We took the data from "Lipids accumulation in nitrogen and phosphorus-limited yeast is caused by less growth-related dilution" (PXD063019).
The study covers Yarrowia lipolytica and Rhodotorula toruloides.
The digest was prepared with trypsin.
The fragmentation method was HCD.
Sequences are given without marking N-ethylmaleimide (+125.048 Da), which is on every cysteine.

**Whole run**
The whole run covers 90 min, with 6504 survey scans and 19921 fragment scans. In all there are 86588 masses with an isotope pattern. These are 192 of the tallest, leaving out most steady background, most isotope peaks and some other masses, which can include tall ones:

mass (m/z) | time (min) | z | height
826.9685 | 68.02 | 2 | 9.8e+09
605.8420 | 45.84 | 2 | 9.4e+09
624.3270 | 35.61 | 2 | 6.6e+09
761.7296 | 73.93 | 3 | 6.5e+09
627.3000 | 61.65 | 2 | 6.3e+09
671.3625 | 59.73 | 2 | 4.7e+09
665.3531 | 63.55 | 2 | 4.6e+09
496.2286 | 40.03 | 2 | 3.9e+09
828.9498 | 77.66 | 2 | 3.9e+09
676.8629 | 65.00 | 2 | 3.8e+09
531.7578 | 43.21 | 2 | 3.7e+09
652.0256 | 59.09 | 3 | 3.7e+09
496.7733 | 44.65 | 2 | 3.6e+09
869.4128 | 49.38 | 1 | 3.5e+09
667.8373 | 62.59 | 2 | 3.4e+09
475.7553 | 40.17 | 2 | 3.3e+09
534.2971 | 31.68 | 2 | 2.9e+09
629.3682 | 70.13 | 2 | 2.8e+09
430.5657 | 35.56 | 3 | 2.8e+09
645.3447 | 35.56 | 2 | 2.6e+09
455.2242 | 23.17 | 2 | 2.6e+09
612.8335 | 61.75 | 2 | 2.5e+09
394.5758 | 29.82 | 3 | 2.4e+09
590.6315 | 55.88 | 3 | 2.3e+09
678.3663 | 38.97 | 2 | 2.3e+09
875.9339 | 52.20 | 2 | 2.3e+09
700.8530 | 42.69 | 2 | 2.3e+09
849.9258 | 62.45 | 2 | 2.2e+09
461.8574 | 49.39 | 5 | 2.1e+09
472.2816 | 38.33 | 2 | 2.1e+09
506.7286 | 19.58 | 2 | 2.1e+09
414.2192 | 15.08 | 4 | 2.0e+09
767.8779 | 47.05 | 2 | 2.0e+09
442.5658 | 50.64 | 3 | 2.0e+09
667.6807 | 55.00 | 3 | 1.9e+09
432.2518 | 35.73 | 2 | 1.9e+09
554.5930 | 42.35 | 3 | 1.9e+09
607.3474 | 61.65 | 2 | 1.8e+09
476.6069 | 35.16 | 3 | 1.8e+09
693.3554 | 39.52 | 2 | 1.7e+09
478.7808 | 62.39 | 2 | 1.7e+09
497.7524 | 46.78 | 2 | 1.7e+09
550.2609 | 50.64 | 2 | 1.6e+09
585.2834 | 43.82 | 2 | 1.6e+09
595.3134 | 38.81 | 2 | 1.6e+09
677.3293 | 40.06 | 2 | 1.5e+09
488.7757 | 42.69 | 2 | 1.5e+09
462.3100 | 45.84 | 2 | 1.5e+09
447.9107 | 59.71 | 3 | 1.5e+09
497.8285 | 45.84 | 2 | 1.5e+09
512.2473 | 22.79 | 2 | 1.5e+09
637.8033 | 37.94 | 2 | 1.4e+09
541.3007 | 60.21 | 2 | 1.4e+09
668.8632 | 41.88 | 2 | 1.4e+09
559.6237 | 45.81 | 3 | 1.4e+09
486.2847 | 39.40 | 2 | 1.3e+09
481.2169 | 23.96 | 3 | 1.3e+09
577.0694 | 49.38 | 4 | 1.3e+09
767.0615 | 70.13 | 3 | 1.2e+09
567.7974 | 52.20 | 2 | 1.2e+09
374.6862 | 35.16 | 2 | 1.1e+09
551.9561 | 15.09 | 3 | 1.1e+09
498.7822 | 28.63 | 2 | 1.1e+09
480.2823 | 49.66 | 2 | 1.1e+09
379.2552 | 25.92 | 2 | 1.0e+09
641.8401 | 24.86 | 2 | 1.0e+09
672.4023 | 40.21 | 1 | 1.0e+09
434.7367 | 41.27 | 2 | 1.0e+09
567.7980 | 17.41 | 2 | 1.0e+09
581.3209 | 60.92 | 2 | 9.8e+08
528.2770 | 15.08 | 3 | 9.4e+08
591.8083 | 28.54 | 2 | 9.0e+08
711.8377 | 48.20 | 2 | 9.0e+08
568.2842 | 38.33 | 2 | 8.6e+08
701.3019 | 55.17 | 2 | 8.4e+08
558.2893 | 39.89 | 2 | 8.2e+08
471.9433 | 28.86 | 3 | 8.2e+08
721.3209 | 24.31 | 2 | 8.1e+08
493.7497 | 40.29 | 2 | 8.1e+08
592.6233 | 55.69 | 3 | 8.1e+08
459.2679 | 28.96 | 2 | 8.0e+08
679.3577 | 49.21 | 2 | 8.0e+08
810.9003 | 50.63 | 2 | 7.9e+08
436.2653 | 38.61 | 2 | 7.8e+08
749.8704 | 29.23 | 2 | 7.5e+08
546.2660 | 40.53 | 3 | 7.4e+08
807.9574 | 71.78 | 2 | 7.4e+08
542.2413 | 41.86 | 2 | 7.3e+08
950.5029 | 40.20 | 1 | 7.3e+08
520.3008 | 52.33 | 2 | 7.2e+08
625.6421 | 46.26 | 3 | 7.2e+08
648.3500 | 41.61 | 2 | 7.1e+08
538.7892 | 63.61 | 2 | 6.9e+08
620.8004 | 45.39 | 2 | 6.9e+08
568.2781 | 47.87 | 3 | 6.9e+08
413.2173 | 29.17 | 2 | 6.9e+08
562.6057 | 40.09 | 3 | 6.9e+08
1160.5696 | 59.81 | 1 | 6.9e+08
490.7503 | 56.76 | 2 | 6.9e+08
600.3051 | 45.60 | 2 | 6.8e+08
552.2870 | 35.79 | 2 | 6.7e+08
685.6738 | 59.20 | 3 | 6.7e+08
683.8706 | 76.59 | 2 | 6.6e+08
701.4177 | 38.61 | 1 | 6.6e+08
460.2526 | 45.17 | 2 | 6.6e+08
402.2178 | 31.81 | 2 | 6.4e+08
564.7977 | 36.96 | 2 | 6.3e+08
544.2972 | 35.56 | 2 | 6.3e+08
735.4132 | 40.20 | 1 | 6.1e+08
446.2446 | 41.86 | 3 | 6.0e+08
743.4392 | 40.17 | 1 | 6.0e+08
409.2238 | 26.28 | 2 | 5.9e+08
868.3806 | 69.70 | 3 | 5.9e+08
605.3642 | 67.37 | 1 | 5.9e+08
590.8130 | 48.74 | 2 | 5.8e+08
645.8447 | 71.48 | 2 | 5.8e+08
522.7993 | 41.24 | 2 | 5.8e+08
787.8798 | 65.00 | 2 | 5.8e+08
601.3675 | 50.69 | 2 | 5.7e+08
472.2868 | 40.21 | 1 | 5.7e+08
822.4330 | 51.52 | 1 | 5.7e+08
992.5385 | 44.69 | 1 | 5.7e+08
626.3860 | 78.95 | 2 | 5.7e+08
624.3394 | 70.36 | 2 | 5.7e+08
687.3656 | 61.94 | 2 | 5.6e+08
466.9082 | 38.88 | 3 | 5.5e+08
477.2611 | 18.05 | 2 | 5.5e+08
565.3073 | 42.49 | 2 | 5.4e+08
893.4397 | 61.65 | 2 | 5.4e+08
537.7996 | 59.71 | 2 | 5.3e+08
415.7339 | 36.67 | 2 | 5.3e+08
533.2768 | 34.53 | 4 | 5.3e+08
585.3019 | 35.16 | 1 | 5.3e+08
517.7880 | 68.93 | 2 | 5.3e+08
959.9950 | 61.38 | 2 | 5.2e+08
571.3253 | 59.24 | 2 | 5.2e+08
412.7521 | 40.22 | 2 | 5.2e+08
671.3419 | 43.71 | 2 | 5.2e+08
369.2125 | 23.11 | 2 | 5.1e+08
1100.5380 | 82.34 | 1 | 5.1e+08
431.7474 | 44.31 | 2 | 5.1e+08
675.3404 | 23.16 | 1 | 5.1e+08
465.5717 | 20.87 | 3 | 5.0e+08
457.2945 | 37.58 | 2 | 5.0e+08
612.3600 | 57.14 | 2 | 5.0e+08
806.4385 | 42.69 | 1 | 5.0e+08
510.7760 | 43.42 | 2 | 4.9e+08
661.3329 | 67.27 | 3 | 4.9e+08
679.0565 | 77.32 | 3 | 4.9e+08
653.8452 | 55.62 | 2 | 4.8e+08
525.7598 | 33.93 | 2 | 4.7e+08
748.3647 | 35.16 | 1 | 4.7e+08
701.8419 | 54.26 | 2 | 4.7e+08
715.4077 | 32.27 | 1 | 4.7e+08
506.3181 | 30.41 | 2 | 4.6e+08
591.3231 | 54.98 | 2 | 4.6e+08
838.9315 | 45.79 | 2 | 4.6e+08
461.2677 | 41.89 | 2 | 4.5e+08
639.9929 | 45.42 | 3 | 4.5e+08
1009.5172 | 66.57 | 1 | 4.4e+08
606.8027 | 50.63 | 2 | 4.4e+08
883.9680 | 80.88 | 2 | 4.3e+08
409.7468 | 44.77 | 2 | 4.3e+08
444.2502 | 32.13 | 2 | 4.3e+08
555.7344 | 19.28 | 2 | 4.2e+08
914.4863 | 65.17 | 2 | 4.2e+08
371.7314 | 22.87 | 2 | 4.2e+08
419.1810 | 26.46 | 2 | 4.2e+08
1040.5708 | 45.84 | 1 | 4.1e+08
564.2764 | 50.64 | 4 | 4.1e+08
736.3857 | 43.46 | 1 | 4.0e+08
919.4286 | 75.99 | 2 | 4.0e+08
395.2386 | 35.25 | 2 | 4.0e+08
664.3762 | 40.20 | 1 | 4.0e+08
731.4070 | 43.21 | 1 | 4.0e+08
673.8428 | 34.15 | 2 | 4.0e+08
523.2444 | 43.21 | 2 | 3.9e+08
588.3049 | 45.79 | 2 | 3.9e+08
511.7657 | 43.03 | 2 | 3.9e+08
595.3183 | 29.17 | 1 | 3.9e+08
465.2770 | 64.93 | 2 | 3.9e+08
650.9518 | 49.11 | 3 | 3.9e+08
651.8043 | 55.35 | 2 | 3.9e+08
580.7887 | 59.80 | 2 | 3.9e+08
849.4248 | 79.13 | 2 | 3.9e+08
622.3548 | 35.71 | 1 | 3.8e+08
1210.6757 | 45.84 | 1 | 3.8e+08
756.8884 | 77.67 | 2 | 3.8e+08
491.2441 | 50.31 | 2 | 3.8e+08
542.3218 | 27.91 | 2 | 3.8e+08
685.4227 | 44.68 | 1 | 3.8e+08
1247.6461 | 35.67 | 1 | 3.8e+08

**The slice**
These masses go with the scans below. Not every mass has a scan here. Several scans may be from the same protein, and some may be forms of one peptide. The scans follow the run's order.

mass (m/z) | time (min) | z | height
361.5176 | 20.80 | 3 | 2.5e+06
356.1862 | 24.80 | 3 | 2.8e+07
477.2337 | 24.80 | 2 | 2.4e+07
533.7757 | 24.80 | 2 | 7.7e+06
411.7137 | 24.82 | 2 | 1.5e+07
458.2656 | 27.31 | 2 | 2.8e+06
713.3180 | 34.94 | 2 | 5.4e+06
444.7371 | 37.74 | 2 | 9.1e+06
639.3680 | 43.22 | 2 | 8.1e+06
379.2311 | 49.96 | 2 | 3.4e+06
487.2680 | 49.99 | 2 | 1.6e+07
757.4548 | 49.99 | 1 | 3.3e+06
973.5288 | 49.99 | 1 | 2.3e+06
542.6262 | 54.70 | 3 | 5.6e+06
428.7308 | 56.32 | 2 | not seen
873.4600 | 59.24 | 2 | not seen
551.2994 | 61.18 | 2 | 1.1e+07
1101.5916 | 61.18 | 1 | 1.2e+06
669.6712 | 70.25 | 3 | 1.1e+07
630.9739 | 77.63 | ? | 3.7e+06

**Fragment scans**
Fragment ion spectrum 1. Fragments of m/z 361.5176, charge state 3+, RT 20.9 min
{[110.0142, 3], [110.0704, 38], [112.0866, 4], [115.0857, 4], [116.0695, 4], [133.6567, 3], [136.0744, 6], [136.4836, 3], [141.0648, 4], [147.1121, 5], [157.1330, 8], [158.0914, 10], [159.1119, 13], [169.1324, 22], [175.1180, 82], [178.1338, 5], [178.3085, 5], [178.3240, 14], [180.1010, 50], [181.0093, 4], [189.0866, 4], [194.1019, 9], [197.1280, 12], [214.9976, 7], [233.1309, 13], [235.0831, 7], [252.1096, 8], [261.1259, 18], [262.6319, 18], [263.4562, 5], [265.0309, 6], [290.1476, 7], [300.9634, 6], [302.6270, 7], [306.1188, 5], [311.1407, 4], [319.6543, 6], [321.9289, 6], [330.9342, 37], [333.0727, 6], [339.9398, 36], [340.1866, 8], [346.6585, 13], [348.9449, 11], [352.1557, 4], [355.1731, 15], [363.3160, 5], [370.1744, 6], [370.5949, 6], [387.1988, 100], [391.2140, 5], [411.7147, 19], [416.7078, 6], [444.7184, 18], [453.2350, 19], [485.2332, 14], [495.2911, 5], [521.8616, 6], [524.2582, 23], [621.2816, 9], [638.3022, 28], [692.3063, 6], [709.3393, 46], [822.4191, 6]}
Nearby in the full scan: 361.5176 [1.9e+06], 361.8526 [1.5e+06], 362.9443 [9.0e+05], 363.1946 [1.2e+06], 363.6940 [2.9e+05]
Matched peaks: 175.1180 -> y1, 290.1476 -> y2, 387.1988 -> y3, 194.1019 -> y3++, 524.2582 -> y4, 262.6319 -> y4++, 638.3022 -> y5, 319.6543 -> y5++, 709.3393 -> y6, 355.1731 -> y6++, 822.4191 -> y7, 411.7147 -> y7++, 485.2332 -> y8++, 261.1259 -> b2, 158.0914 -> y1-NH3, 370.1744 -> y3-NH3, 621.2816 -> y5-NH3, 311.1407 -> y5-NH3++, 692.3063 -> y6-NH3, 346.6585 -> y6-NH3++, 453.2350 -> y8-CH4SO++, 197.1280 -> b2-CH4SO, 495.2911 -> b5-CH4SO, 233.1309 -> a2, 340.1866 -> prec-CH4SO+++, 252.1096 -> internal NH, 110.0704 -> imm. H, 112.0866 -> imm. R-NH3
Best candidate: IM(ox)LANHPDR
Probability: 0.99

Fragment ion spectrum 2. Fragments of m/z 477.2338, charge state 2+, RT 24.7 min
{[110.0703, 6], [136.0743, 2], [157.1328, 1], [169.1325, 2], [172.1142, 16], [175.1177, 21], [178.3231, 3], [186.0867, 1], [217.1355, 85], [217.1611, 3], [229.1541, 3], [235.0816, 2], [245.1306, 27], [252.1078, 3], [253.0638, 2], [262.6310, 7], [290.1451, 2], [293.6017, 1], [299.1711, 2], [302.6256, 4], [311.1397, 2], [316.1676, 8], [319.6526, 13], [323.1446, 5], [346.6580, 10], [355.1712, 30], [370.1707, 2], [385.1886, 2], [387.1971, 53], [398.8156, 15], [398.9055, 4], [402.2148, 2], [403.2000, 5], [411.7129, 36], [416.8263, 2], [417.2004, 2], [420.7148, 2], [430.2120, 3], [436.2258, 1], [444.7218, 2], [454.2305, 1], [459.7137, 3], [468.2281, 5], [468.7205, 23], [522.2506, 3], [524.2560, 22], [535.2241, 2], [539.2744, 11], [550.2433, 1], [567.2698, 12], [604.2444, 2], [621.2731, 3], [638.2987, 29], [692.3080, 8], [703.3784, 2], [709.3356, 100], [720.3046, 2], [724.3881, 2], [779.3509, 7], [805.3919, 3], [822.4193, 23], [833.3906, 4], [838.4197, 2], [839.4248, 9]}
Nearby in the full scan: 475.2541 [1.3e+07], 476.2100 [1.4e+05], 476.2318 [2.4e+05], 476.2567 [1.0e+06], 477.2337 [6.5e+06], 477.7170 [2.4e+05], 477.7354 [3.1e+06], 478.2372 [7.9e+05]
Relative to scan 1, the neutral mass is about 129.08 Da lighter. Shared peaks include scan 1's y4, y4++, y5, y5++, y6, y6++, y7 and y7++.
Matched peaks: 175.1177 -> y1, 290.1451 -> y2, 387.1971 -> y3, 524.2560 -> y4, 262.6310 -> y4++, 638.2987 -> y5, 319.6526 -> y5++, 709.3356 -> y6, 355.1712 -> y6++, 822.4193 -> y7, 411.7129 -> y7++, 245.1306 -> b2, 316.1676 -> b3, 430.2120 -> b4, 567.2698 -> b5, 779.3509 -> b7, 370.1707 -> y3-NH3, 621.2731 -> y5-NH3, 311.1397 -> y5-NH3++, 692.3080 -> y6-NH3, 346.6580 -> y6-NH3++, 805.3919 -> y7-NH3, 403.2000 -> y7-NH3++, 550.2433 -> b5-NH3, 217.1355 -> a2, 402.2148 -> a4, 539.2744 -> a5, 468.2281 -> prec-H2O++, 468.7205 -> prec-NH3++, 186.0867 -> internal AN, 252.1078 -> internal NH, 299.1711 -> internal LAN, 323.1446 -> internal ANH, 436.2258 -> internal LANH, 110.0703 -> imm. H
Best candidate: MLANHPDR
Probability: 0.99

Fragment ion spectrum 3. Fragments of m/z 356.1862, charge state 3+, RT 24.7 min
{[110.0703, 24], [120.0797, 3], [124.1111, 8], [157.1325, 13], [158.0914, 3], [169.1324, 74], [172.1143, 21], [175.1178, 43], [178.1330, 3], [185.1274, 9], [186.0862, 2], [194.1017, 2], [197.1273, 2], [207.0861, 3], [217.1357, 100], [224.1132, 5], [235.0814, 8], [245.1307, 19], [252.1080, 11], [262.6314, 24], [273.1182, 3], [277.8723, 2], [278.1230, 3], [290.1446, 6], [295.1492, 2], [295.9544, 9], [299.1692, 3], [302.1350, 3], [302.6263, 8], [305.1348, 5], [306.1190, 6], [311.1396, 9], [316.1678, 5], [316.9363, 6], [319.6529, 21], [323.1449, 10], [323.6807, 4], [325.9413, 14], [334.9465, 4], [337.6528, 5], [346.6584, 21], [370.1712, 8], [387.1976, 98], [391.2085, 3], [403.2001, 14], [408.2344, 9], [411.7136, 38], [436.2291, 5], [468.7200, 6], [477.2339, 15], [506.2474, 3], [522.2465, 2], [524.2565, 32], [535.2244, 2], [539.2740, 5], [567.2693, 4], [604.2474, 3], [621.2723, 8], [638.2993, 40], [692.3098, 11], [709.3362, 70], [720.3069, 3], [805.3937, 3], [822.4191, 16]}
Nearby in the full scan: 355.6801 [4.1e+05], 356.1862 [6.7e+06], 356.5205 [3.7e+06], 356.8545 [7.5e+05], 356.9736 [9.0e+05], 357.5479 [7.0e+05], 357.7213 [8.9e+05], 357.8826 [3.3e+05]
Relative to scan 1, the neutral mass is about 15.99 Da lighter. The peaks in common include scan 1's y3++, y4, y4++, y5, y5++, y6, y7 and y7++. Shifted by that mass, divided by the ion's charge: that scan's b2 to 245.1307, y8++ to 477.2339.
Matched peaks: 175.1178 -> y1, 290.1446 -> y2, 387.1976 -> y3, 194.1017 -> y3++, 524.2565 -> y4, 262.6314 -> y4++, 638.2993 -> y5, 319.6529 -> y5++, 709.3362 -> y6, 822.4191 -> y7, 411.7136 -> y7++, 477.2339 -> y8++, 245.1307 -> b2, 158.0914 -> y1-NH3, 273.1182 -> y2-NH3, 370.1712 -> y3-NH3, 506.2474 -> y4-H2O, 621.2723 -> y5-NH3, 311.1396 -> y5-NH3++, 692.3098 -> y6-NH3, 346.6584 -> y6-NH3++, 805.3937 -> y7-NH3, 403.2001 -> y7-NH3++, 468.7200 -> y8-NH3++, 217.1357 -> a2, 157.1325 -> internal LA-CO, 185.1274 -> internal LA, 186.0862 -> internal AN, 224.1132 -> internal NH-CO, 252.1080 -> internal NH, 299.1692 -> internal LAN, 316.1678 -> internal MLA, 323.1449 -> internal ANH, 436.2291 -> internal LANH, 110.0703 -> imm. H
Best candidate: IMLANHPDR
Probability: 0.99

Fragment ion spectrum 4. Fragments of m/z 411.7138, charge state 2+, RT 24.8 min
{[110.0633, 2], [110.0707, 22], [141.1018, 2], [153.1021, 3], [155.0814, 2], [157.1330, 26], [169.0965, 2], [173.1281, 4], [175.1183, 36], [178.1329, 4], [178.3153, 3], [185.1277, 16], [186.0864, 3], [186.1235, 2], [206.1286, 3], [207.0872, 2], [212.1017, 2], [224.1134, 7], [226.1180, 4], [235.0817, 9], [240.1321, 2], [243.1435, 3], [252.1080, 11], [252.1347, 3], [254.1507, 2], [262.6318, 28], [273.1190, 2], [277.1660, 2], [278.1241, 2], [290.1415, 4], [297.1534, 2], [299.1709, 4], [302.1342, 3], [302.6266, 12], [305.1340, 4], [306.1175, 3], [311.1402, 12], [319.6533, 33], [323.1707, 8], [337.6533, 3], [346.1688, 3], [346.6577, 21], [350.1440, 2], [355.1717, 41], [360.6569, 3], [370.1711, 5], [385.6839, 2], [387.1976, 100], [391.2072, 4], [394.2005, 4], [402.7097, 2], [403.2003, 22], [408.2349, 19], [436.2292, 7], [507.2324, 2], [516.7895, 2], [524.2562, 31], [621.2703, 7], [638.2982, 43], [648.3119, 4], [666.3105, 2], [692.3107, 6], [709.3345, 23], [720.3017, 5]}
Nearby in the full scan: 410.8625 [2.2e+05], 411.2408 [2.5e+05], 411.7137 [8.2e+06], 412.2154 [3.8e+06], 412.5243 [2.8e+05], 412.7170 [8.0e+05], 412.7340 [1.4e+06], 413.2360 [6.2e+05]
Compared with scan 2, this peptide measures about 131.04 Da lighter. The two peak together, so the shorter may have broken off the longer in the ion source. Recurring here: that scan's y2, y3, y4, y4++, y5, y5++, y6 and y6++. Moved by the same mass: scan 2's b3 to 185.1277 (b2 here), b4 to 299.1709 (b3 here), b5 to 436.2292 (b4 here), b7 to 648.3119 (b6 here).
Matched peaks: 175.1183 -> y1, 290.1415 -> y2, 387.1976 -> y3, 524.2562 -> y4, 262.6318 -> y4++, 638.2982 -> y5, 319.6533 -> y5++, 709.3345 -> y6, 355.1717 -> y6++, 185.1277 -> b2, 299.1709 -> b3, 436.2292 -> b4, 648.3119 -> b6, 273.1190 -> y2-NH3, 370.1711 -> y3-NH3, 507.2324 -> y4-NH3, 621.2703 -> y5-NH3, 311.1402 -> y5-NH3++, 692.3107 -> y6-NH3, 346.1688 -> y6-H2O++, 346.6577 -> y6-NH3++, 157.1330 -> a2, 408.2349 -> a4, 402.7097 -> prec-H2O++, 403.2003 -> prec-NH3++, 186.0864 -> internal AN, 224.1134 -> internal NH-CO, 252.1080 -> internal NH, 350.1440 -> internal HPD, 110.0707 -> imm. H
Best candidate: LANHPDR
Probability: 0.99

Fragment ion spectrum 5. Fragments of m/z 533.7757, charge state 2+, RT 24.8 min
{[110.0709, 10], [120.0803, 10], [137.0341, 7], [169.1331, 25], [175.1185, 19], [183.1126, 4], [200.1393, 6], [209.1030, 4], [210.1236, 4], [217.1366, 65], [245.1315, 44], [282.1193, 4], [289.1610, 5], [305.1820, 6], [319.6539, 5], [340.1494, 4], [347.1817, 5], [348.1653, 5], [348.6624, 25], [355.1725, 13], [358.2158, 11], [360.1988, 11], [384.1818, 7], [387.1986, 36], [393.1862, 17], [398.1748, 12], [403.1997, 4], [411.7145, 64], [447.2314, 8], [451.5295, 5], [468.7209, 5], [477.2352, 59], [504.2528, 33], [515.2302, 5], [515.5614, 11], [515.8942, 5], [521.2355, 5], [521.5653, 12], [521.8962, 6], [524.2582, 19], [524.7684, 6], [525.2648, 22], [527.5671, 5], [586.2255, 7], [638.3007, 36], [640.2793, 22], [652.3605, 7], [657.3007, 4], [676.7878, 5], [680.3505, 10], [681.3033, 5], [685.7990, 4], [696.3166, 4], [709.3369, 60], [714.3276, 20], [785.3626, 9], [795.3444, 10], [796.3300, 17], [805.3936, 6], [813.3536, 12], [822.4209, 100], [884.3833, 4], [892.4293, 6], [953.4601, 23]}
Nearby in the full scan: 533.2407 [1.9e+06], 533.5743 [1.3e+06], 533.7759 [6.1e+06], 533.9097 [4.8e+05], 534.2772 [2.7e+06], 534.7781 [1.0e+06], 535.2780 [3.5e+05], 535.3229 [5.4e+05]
The same neutral mass as scan 3, in a different charge state and at about the same time. Recurring here: scan 3's y3, y4, y5, y5++, y6, y7, y7++ and y8++.
Matched peaks: 175.1185 -> y1, 387.1986 -> y3, 524.2582 -> y4, 638.3007 -> y5, 319.6539 -> y5++, 709.3369 -> y6, 355.1725 -> y6++, 822.4209 -> y7, 411.7145 -> y7++, 953.4601 -> y8, 477.2352 -> y8++, 245.1315 -> b2, 358.2158 -> b3, 680.3505 -> b6, 892.4293 -> b8, 805.3936 -> y7-NH3, 403.1997 -> y7-NH3++, 468.7209 -> y8-NH3++, 217.1366 -> a2, 652.3605 -> a6, 524.7684 -> prec-H2O++, 525.2648 -> prec-NH3++, 110.0709 -> imm. H
Best candidate: IMLANHPDR
Probability: 0.99

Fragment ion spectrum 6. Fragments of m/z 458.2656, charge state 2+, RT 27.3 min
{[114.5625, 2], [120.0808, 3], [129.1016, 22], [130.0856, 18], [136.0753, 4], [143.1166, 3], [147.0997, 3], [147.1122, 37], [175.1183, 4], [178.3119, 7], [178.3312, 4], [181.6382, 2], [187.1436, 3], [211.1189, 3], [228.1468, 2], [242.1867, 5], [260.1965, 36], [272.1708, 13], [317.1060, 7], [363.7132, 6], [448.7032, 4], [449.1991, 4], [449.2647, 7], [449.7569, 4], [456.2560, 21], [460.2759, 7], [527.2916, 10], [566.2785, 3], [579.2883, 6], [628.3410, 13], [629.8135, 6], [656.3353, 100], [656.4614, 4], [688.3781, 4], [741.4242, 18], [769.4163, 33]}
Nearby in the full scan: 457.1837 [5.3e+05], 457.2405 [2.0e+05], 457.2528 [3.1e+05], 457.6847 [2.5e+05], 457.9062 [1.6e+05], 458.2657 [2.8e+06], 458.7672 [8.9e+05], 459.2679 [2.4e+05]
Matched peaks: 147.1122 -> y1, 260.1965 -> y2, 460.2759 -> y4, 688.3781 -> y6, 228.1468 -> b2, 456.2560 -> b4, 527.2916 -> b5, 656.3353 -> b6, 769.4163 -> b7, 129.1016 -> y1-H2O, 130.0856 -> y1-NH3, 242.1867 -> y2-H2O, 211.1189 -> b2-NH3, 628.3410 -> a6, 741.4242 -> a7, 449.2647 -> prec-H2O++, 449.7569 -> prec-NH3++
Best candidate: ARLDAELK
Probability: 0.98

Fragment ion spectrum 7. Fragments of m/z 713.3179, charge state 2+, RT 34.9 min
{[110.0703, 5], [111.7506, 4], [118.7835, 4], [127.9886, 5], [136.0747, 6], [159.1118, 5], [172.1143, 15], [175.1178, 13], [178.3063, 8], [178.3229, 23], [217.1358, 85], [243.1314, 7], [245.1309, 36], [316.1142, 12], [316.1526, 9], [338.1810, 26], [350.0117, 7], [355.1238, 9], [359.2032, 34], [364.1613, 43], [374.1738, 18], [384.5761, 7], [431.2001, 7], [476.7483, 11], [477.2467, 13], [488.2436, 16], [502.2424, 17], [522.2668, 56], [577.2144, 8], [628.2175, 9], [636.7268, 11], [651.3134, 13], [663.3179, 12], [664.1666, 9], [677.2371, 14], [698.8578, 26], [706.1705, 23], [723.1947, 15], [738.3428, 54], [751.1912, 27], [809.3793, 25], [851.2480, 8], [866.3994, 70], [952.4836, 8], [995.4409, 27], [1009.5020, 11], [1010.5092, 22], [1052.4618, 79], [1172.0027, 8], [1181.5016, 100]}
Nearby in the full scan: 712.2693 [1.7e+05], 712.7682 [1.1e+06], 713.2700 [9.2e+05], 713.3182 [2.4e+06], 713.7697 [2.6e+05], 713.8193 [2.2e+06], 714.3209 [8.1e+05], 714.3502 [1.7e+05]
Matched peaks: 175.1178 -> y1, 359.2032 -> y3, 488.2436 -> y4, 651.3134 -> y5, 738.3428 -> y6, 809.3793 -> y7, 866.3994 -> y8, 995.4409 -> y9, 1052.4618 -> y10, 1181.5016 -> y11, 245.1309 -> b2, 374.1738 -> b3, 431.2001 -> b4, 217.1358 -> a2, 243.1314 -> internal LE, 316.1142 -> internal EGE, 136.0747 -> imm. Y
Best candidate: MLEGEGASYEPSR
Probability: 0.99

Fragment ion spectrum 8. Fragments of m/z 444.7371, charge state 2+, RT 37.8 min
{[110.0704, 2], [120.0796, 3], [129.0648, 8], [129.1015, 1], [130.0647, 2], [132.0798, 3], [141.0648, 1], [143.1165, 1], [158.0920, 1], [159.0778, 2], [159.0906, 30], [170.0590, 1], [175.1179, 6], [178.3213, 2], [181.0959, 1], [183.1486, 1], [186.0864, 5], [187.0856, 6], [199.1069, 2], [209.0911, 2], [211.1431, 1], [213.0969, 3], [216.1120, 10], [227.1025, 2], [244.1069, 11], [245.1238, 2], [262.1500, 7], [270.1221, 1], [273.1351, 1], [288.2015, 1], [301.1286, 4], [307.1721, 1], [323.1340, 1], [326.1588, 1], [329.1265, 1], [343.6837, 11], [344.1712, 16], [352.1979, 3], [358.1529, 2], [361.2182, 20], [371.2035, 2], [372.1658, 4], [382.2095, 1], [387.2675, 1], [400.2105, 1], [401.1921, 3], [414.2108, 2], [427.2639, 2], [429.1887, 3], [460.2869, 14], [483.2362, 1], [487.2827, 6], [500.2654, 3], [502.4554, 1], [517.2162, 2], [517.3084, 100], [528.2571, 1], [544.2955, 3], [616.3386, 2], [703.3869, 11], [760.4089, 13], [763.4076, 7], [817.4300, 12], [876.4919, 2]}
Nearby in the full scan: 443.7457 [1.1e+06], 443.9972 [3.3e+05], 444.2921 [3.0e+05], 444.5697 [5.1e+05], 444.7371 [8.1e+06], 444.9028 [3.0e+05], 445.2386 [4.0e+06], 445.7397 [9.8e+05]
Matched peaks: 175.1179 -> y1, 262.1500 -> y2, 361.2182 -> y3, 460.2869 -> y4, 517.3084 -> y5, 703.3869 -> y6, 352.1979 -> y6++, 760.4089 -> y7, 817.4300 -> y8, 129.0648 -> b2, 186.0864 -> b3, 372.1658 -> b4, 429.1887 -> b5, 528.2571 -> b6, 245.1238 -> y2-NH3, 343.6837 -> y6-NH3++, 400.2105 -> y8-H2O++, 158.0920 -> a3, 344.1712 -> a4, 401.1921 -> a5, 216.1120 -> internal GW-CO, 244.1069 -> internal GW, 301.1286 -> internal GGW, 358.1529 -> internal GGWG, 159.0906 -> imm. W
Best candidate: AGGWGVVSR
Probability: 0.99

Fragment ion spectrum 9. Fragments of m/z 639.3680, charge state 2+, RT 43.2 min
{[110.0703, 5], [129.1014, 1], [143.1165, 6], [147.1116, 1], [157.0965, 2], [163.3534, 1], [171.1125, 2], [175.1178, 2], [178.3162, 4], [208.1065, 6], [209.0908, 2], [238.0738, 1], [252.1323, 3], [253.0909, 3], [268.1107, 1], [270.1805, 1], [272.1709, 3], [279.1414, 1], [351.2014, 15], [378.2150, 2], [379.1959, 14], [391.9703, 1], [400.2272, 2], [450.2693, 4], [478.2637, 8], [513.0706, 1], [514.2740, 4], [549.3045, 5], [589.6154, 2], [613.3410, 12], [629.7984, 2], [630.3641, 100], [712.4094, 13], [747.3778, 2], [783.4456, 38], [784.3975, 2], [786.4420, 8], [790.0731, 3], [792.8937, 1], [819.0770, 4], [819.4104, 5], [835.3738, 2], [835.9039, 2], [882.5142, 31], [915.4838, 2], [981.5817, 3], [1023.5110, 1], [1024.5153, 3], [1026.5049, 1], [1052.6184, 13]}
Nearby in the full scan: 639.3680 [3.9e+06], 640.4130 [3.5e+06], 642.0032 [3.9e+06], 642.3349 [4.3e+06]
Matched peaks: 175.1178 -> y1, 272.1709 -> y2, 400.2272 -> y3, 514.2740 -> y4, 613.3410 -> y5, 712.4094 -> y6, 783.4456 -> y7, 882.5142 -> y8, 981.5817 -> y9, 1052.6184 -> y10, 208.1065 -> b2-H2O, 209.0908 -> b2-NH3, 279.1414 -> b3-H2O, 378.2150 -> b4-H2O, 379.1959 -> b4-NH3, 478.2637 -> b5-NH3, 549.3045 -> b6-NH3, 630.3641 -> prec-H2O++, 143.1165 -> internal AV-CO, 171.1125 -> internal AV, 270.1805 -> internal AVV
Best candidate: QPAVVAVVNQPR
Probability: 0.99

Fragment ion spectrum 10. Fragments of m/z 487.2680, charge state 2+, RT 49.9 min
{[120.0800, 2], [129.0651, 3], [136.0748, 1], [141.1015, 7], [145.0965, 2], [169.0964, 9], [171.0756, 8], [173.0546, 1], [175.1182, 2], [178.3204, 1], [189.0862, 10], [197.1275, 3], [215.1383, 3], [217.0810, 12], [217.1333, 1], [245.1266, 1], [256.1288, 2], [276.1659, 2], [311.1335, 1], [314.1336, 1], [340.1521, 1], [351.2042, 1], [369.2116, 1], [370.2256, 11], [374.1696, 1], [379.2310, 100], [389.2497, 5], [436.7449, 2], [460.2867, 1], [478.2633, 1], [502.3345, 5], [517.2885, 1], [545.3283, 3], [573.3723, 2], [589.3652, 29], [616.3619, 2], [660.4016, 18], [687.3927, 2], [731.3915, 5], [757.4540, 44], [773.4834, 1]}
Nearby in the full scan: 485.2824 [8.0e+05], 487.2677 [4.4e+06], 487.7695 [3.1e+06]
Matched peaks: 175.1182 -> y1, 276.1659 -> y2, 389.2497 -> y3, 502.3345 -> y4, 589.3652 -> y5, 660.4016 -> y6, 757.4540 -> y7, 379.2310 -> y7++, 436.7449 -> y8++, 217.0810 -> b2, 314.1336 -> b3, 370.2256 -> y7-H2O++, 189.0862 -> a2, 478.2633 -> prec-H2O++, 141.1015 -> internal PA-CO, 169.0964 -> internal PA, 197.1275 -> internal LT-H2O, 215.1383 -> internal LT, 256.1288 -> internal PAS, 369.2116 -> internal PASL
Best candidate: TDPASLLTR
Probability: 0.99

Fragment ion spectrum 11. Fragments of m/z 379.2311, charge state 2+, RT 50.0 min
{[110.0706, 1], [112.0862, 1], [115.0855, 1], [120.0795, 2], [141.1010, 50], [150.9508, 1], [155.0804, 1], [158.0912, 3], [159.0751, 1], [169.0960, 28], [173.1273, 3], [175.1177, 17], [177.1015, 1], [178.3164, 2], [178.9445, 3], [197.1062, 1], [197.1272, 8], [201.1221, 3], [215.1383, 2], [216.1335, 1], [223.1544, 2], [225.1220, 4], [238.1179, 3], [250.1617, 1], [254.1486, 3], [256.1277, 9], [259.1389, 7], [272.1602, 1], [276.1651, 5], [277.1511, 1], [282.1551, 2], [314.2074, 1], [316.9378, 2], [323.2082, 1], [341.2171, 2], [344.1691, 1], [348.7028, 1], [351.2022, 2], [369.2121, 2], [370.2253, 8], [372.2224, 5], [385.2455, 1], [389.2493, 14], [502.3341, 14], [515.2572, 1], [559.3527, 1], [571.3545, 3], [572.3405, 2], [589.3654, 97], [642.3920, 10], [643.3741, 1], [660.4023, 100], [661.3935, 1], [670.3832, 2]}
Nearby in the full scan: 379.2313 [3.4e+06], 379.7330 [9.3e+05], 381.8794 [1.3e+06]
Relative to scan 10, this peptide measures about 216.07 Da lighter. The two peak together, so the shorter may have broken off the longer in the ion source. Shared peaks include that scan's y1, y2, y3, y4, y5 and y6.
Matched peaks: 175.1177 -> y1, 276.1651 -> y2, 389.2493 -> y3, 502.3341 -> y4, 589.3654 -> y5, 660.4023 -> y6, 169.0960 -> b2, 256.1277 -> b3, 369.2121 -> b4, 158.0912 -> y1-NH3, 259.1389 -> y2-NH3, 372.2224 -> y3-NH3, 571.3545 -> y5-H2O, 572.3405 -> y5-NH3, 642.3920 -> y6-H2O, 643.3741 -> y6-NH3, 238.1179 -> b3-H2O, 351.2022 -> b4-H2O, 141.1010 -> a2, 341.2171 -> a4, 370.2253 -> prec-H2O++, 159.0751 -> internal AS, 173.1273 -> internal SL-CO, 197.1272 -> internal LT-H2O, 201.1221 -> internal SL, 215.1383 -> internal LT, 254.1486 -> internal ASL-H2O, 272.1602 -> internal ASL, 314.2074 -> internal SLL, 385.2455 -> internal ASLL, 112.0862 -> imm. R-NH3
Best candidate: PASLLTR
Probability: 0.99

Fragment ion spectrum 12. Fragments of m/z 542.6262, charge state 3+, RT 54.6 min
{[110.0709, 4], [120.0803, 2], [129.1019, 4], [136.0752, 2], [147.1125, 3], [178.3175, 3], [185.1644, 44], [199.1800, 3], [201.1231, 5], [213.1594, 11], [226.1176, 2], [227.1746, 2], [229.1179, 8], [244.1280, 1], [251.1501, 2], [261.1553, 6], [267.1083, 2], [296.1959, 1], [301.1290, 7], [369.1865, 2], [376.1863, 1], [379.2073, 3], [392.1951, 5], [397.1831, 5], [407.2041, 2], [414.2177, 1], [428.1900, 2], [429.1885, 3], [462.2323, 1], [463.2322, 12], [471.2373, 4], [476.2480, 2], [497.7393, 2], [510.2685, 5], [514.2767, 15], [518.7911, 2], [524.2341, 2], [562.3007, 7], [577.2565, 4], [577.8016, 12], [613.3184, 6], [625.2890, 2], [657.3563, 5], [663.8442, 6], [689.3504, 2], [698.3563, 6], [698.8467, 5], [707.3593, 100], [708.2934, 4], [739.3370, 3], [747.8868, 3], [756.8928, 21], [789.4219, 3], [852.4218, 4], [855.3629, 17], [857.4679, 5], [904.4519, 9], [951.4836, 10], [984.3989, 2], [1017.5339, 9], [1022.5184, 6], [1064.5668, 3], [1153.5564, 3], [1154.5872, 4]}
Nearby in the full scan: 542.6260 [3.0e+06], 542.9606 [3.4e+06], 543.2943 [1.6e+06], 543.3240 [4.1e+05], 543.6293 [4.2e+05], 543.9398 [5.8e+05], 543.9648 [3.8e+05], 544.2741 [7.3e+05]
Matched peaks: 147.1125 -> y1, 261.1553 -> y2, 392.1951 -> y3, 463.2322 -> y4, 562.3007 -> y5, 789.4219 -> y7, 904.4519 -> y8, 1017.5339 -> y9, 1154.5872 -> y10, 577.8016 -> y10++, 613.3184 -> y11++, 663.8442 -> y12++, 707.3593 -> y13++, 756.8928 -> y14++, 213.1594 -> b2, 951.4836 -> b9, 476.2480 -> b9++, 1064.5668 -> b10, 129.1019 -> y1-H2O, 244.1280 -> y2-NH3, 698.3563 -> y13-H2O++, 698.8467 -> y13-NH3++, 747.8868 -> y14-H2O++, 185.1644 -> a2, 201.1231 -> internal ID-CO, 229.1179 -> internal ID, 251.1501 -> internal HI, 397.1831 -> internal STAH, 110.0709 -> imm. H
Best candidate: LVSTAHIDNLVAMNK
Probability: 0.99

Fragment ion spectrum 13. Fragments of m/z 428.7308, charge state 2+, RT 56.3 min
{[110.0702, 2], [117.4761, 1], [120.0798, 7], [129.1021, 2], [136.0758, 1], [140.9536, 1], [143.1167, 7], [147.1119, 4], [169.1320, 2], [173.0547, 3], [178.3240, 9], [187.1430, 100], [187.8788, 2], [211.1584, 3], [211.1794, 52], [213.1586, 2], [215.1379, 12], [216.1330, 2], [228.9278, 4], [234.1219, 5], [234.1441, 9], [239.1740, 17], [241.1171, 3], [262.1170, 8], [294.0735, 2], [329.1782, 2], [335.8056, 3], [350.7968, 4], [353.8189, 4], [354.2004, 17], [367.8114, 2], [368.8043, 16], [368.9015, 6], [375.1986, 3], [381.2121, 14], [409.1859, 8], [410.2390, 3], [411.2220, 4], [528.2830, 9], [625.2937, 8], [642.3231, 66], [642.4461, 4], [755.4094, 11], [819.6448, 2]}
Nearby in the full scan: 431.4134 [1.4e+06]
Matched peaks: 147.1119 -> y1, 234.1441 -> y2, 381.2121 -> y3, 528.2830 -> y4, 642.3231 -> y5, 755.4094 -> y6, 215.1379 -> b2, 329.1782 -> b3, 129.1021 -> y1-H2O, 216.1330 -> y2-H2O, 625.2937 -> y5-NH3, 187.1430 -> a2, 234.1219 -> internal NF-CO, 262.1170 -> internal NF, 375.1986 -> internal LNF, 409.1859 -> internal NFF, 120.0798 -> imm. F
Best candidate: TLNFFSK
Probability: 0.99

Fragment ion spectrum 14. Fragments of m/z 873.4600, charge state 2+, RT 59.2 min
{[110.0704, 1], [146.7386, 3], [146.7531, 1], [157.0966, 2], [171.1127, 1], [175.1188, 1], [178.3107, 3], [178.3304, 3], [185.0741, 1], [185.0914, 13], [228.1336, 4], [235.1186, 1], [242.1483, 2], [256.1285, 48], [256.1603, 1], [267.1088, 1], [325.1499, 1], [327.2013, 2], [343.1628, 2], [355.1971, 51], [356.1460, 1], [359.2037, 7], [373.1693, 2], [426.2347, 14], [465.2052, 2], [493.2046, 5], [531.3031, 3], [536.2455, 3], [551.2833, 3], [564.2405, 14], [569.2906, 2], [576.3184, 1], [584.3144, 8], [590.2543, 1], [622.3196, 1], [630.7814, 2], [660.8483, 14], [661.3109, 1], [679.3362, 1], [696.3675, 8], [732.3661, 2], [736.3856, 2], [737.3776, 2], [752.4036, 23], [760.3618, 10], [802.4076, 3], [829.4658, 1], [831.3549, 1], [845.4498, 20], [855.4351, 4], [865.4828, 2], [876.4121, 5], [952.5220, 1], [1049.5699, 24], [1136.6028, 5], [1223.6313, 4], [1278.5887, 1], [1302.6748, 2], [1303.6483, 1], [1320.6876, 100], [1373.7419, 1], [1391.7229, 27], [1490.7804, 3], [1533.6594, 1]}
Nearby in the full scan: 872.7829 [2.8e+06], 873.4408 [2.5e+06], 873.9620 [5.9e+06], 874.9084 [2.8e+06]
Matched peaks: 175.1188 -> y1, 359.2037 -> y3, 584.3144 -> y5, 752.4036 -> y7, 865.4828 -> y8, 952.5220 -> y9, 1049.5699 -> y10, 1136.6028 -> y11, 1223.6313 -> y12, 1320.6876 -> y13, 660.8483 -> y13++, 1391.7229 -> y14, 696.3675 -> y14++, 1490.7804 -> y15, 185.0914 -> b2, 256.1285 -> b3, 355.1971 -> b4, 426.2347 -> b5, 1302.6748 -> y13-H2O, 679.3362 -> b8-H2O, 157.0966 -> a2, 228.1336 -> a3, 327.2013 -> a4, 171.1127 -> internal AV, 242.1483 -> internal AAV, 343.1628 -> internal APSS, 569.2906 -> internal PSSPSL
Best candidate: (ac)-AAAVAPSSPSLPAPQPSR
Probability: 0.99

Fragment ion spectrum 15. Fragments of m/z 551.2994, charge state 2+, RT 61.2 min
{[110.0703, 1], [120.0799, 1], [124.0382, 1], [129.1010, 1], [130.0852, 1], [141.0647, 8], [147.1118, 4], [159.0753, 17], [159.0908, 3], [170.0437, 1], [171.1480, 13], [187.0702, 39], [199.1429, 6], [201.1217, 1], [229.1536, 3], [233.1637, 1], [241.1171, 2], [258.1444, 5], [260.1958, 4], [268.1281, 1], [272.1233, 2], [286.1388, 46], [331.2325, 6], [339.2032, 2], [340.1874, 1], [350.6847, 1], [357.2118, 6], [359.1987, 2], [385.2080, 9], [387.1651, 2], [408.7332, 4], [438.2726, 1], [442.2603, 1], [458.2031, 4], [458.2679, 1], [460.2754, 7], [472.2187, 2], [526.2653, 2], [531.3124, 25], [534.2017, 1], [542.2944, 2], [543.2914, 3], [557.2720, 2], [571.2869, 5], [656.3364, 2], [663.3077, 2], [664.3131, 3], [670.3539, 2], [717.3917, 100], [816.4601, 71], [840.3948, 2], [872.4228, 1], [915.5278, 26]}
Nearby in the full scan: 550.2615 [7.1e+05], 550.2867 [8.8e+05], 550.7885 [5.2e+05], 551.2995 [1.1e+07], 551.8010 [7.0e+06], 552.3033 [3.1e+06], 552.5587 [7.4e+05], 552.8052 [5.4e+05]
Matched peaks: 147.1118 -> y1, 260.1958 -> y2, 331.2325 -> y3, 460.2754 -> y4, 531.3124 -> y5, 717.3917 -> y6, 359.1987 -> y6++, 816.4601 -> y7, 408.7332 -> y7++, 915.5278 -> y8, 458.2679 -> y8++, 187.0702 -> b2, 286.1388 -> b3, 385.2080 -> b4, 571.2869 -> b5, 129.1010 -> y1-H2O, 130.0852 -> y1-NH3, 442.2603 -> y4-H2O, 350.6847 -> y6-NH3++, 268.1281 -> b3-H2O, 159.0753 -> a2, 258.1444 -> a3, 357.2118 -> a4, 543.2914 -> a5, 542.2944 -> prec-H2O++, 171.1480 -> internal VV-CO, 199.1429 -> internal VV, 272.1233 -> internal AEA, 387.1651 -> internal WAE, 458.2031 -> internal WAEA, 159.0908 -> imm. W
Best candidate: GEVVWAEALK
Probability: 0.99

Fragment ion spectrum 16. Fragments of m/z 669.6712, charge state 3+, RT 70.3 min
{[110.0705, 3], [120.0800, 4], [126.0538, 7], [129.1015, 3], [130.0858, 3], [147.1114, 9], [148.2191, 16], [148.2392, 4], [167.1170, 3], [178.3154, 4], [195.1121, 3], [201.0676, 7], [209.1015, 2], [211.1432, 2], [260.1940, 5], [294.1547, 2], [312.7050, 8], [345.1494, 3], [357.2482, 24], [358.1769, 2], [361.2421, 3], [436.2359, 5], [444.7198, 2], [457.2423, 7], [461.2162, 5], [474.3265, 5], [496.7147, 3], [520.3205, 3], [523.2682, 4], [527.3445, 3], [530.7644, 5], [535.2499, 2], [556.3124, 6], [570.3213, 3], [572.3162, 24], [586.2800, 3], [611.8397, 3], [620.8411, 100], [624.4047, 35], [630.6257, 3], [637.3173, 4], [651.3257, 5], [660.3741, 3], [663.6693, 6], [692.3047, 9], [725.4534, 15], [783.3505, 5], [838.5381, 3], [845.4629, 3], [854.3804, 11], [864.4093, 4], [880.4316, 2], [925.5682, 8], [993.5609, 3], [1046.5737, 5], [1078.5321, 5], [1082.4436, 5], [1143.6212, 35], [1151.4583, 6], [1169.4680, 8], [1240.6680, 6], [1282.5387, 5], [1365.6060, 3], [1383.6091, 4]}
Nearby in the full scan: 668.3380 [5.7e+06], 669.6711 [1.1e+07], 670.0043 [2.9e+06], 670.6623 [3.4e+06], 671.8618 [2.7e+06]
Matched peaks: 147.1114 -> y1, 260.1940 -> y2, 357.2482 -> y3, 624.4047 -> y6, 312.7050 -> y6++, 725.4534 -> y7, 838.5381 -> y8, 925.5682 -> y9, 783.3505 -> b7, 854.3804 -> b8, 1082.4436 -> b9, 1169.4680 -> b10, 1282.5387 -> b11, 1383.6091 -> b12, 692.3047 -> b12++, 129.1015 -> y1-H2O, 130.0858 -> y1-NH3, 1151.4583 -> b10-H2O, 1365.6060 -> b12-H2O, 663.6693 -> prec-H2O+++, 110.0705 -> imm. H
Best candidate: GMSHLQEACSLTPGIPLK
Probability: 0.99

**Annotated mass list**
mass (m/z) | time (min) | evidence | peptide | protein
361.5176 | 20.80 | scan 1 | IM(ox)LANHPDR | Mitochondrial import inner membrane translocase subunit TIM14 (A0A061ALJ9)
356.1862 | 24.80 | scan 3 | IMLANHPDR | Mitochondrial import inner membrane translocase subunit TIM14 (A0A061ALJ9)
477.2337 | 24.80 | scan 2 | MLANHPDR | Mitochondrial import inner membrane translocase subunit TIM14 (A0A061ALJ9)
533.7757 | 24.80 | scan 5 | IMLANHPDR | Mitochondrial import inner membrane translocase subunit TIM14 (A0A061ALJ9)
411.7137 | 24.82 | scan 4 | LANHPDR | Mitochondrial import inner membrane translocase subunit TIM14 (A0A061ALJ9)
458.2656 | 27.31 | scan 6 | ARLDAELK | 40S ribosomal protein S9 (A0A2S9ZZM3)
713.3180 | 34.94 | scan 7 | MLEGEGASYEPSR | DNA ligase (A0A0K3CUP6)
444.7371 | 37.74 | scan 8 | AGGWGVVSR | Abhydrolase domain-containing protein 12 (A0A511KHC6)
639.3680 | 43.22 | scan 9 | QPAVVAVVNQPR | BY PROTMAP: gi|472585976|gb|EMS23518.1| NADPH:quinone reductase Zn-dependent oxidoreductase [Rhodosporidium toruloides NP11] gi|647395625|emb|CDR37196.1| RHTO0S02e11848g1_1 [Rhodosporidium toruloides] (A0A0K3CDY3)
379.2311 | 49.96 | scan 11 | PASLLTR | Conserved oligomeric Golgi complex subunit 4 (A0A0K3C752)
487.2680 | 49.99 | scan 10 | TDPASLLTR | Conserved oligomeric Golgi complex subunit 4 (A0A0K3C752)
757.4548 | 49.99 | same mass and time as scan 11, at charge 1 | PASLLTR | Conserved oligomeric Golgi complex subunit 4 (A0A0K3C752)
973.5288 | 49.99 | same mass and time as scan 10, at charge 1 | TDPASLLTR | Conserved oligomeric Golgi complex subunit 4 (A0A0K3C752)
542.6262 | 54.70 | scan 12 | LVSTAHIDNLVAMNK | Conserved oligomeric Golgi complex subunit 4 (A0A0K3C752)
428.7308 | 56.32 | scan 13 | TLNFFSK | DNA ligase (A0A0K3CUP6)
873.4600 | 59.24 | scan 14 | (ac)-AAAVAPSSPSLPAPQPSR | Conserved oligomeric Golgi complex subunit 4 (A0A0K3C752)
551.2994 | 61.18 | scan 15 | GEVVWAEALK | Abhydrolase domain-containing protein 12 (A0A511KHC6)
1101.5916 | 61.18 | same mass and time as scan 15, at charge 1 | GEVVWAEALK | Abhydrolase domain-containing protein 12 (A0A511KHC6)
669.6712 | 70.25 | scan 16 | GMSHLQEACSLTPGIPLK | DNA ligase (A0A0K3CUP6)
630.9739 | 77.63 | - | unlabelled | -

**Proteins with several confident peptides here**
- Scans 1, 2, 3, 4 and 5: 3 peptides of Mitochondrial import inner membrane translocase subunit TIM14 (RHTO0S_03e01684g, A0A061ALJ9). These scans cover residues 87-95 of its 118 residues.
- Scans 7, 13 and 16: 3 peptides of DNA ligase (FGENESH: predicted gene_15.148, A0A0K3CUP6). These scans cover residues 33-39, 475-492 and 677-689 of its 872 residues.
- Scans 8 and 15: 2 peptides of Abhydrolase domain-containing protein 12 (Rt10032_c06g2881, A0A511KHC6). These scans cover residues 348-356 and 364-373 of its 398 residues.
- Scans 10, 11, 12 and 14: 4 peptides of Conserved oligomeric Golgi complex subunit 4 (FGENESH: predicted gene_1.519, A0A0K3C752). These scans cover residues 2-28 and 472-486 of its 1251 residues.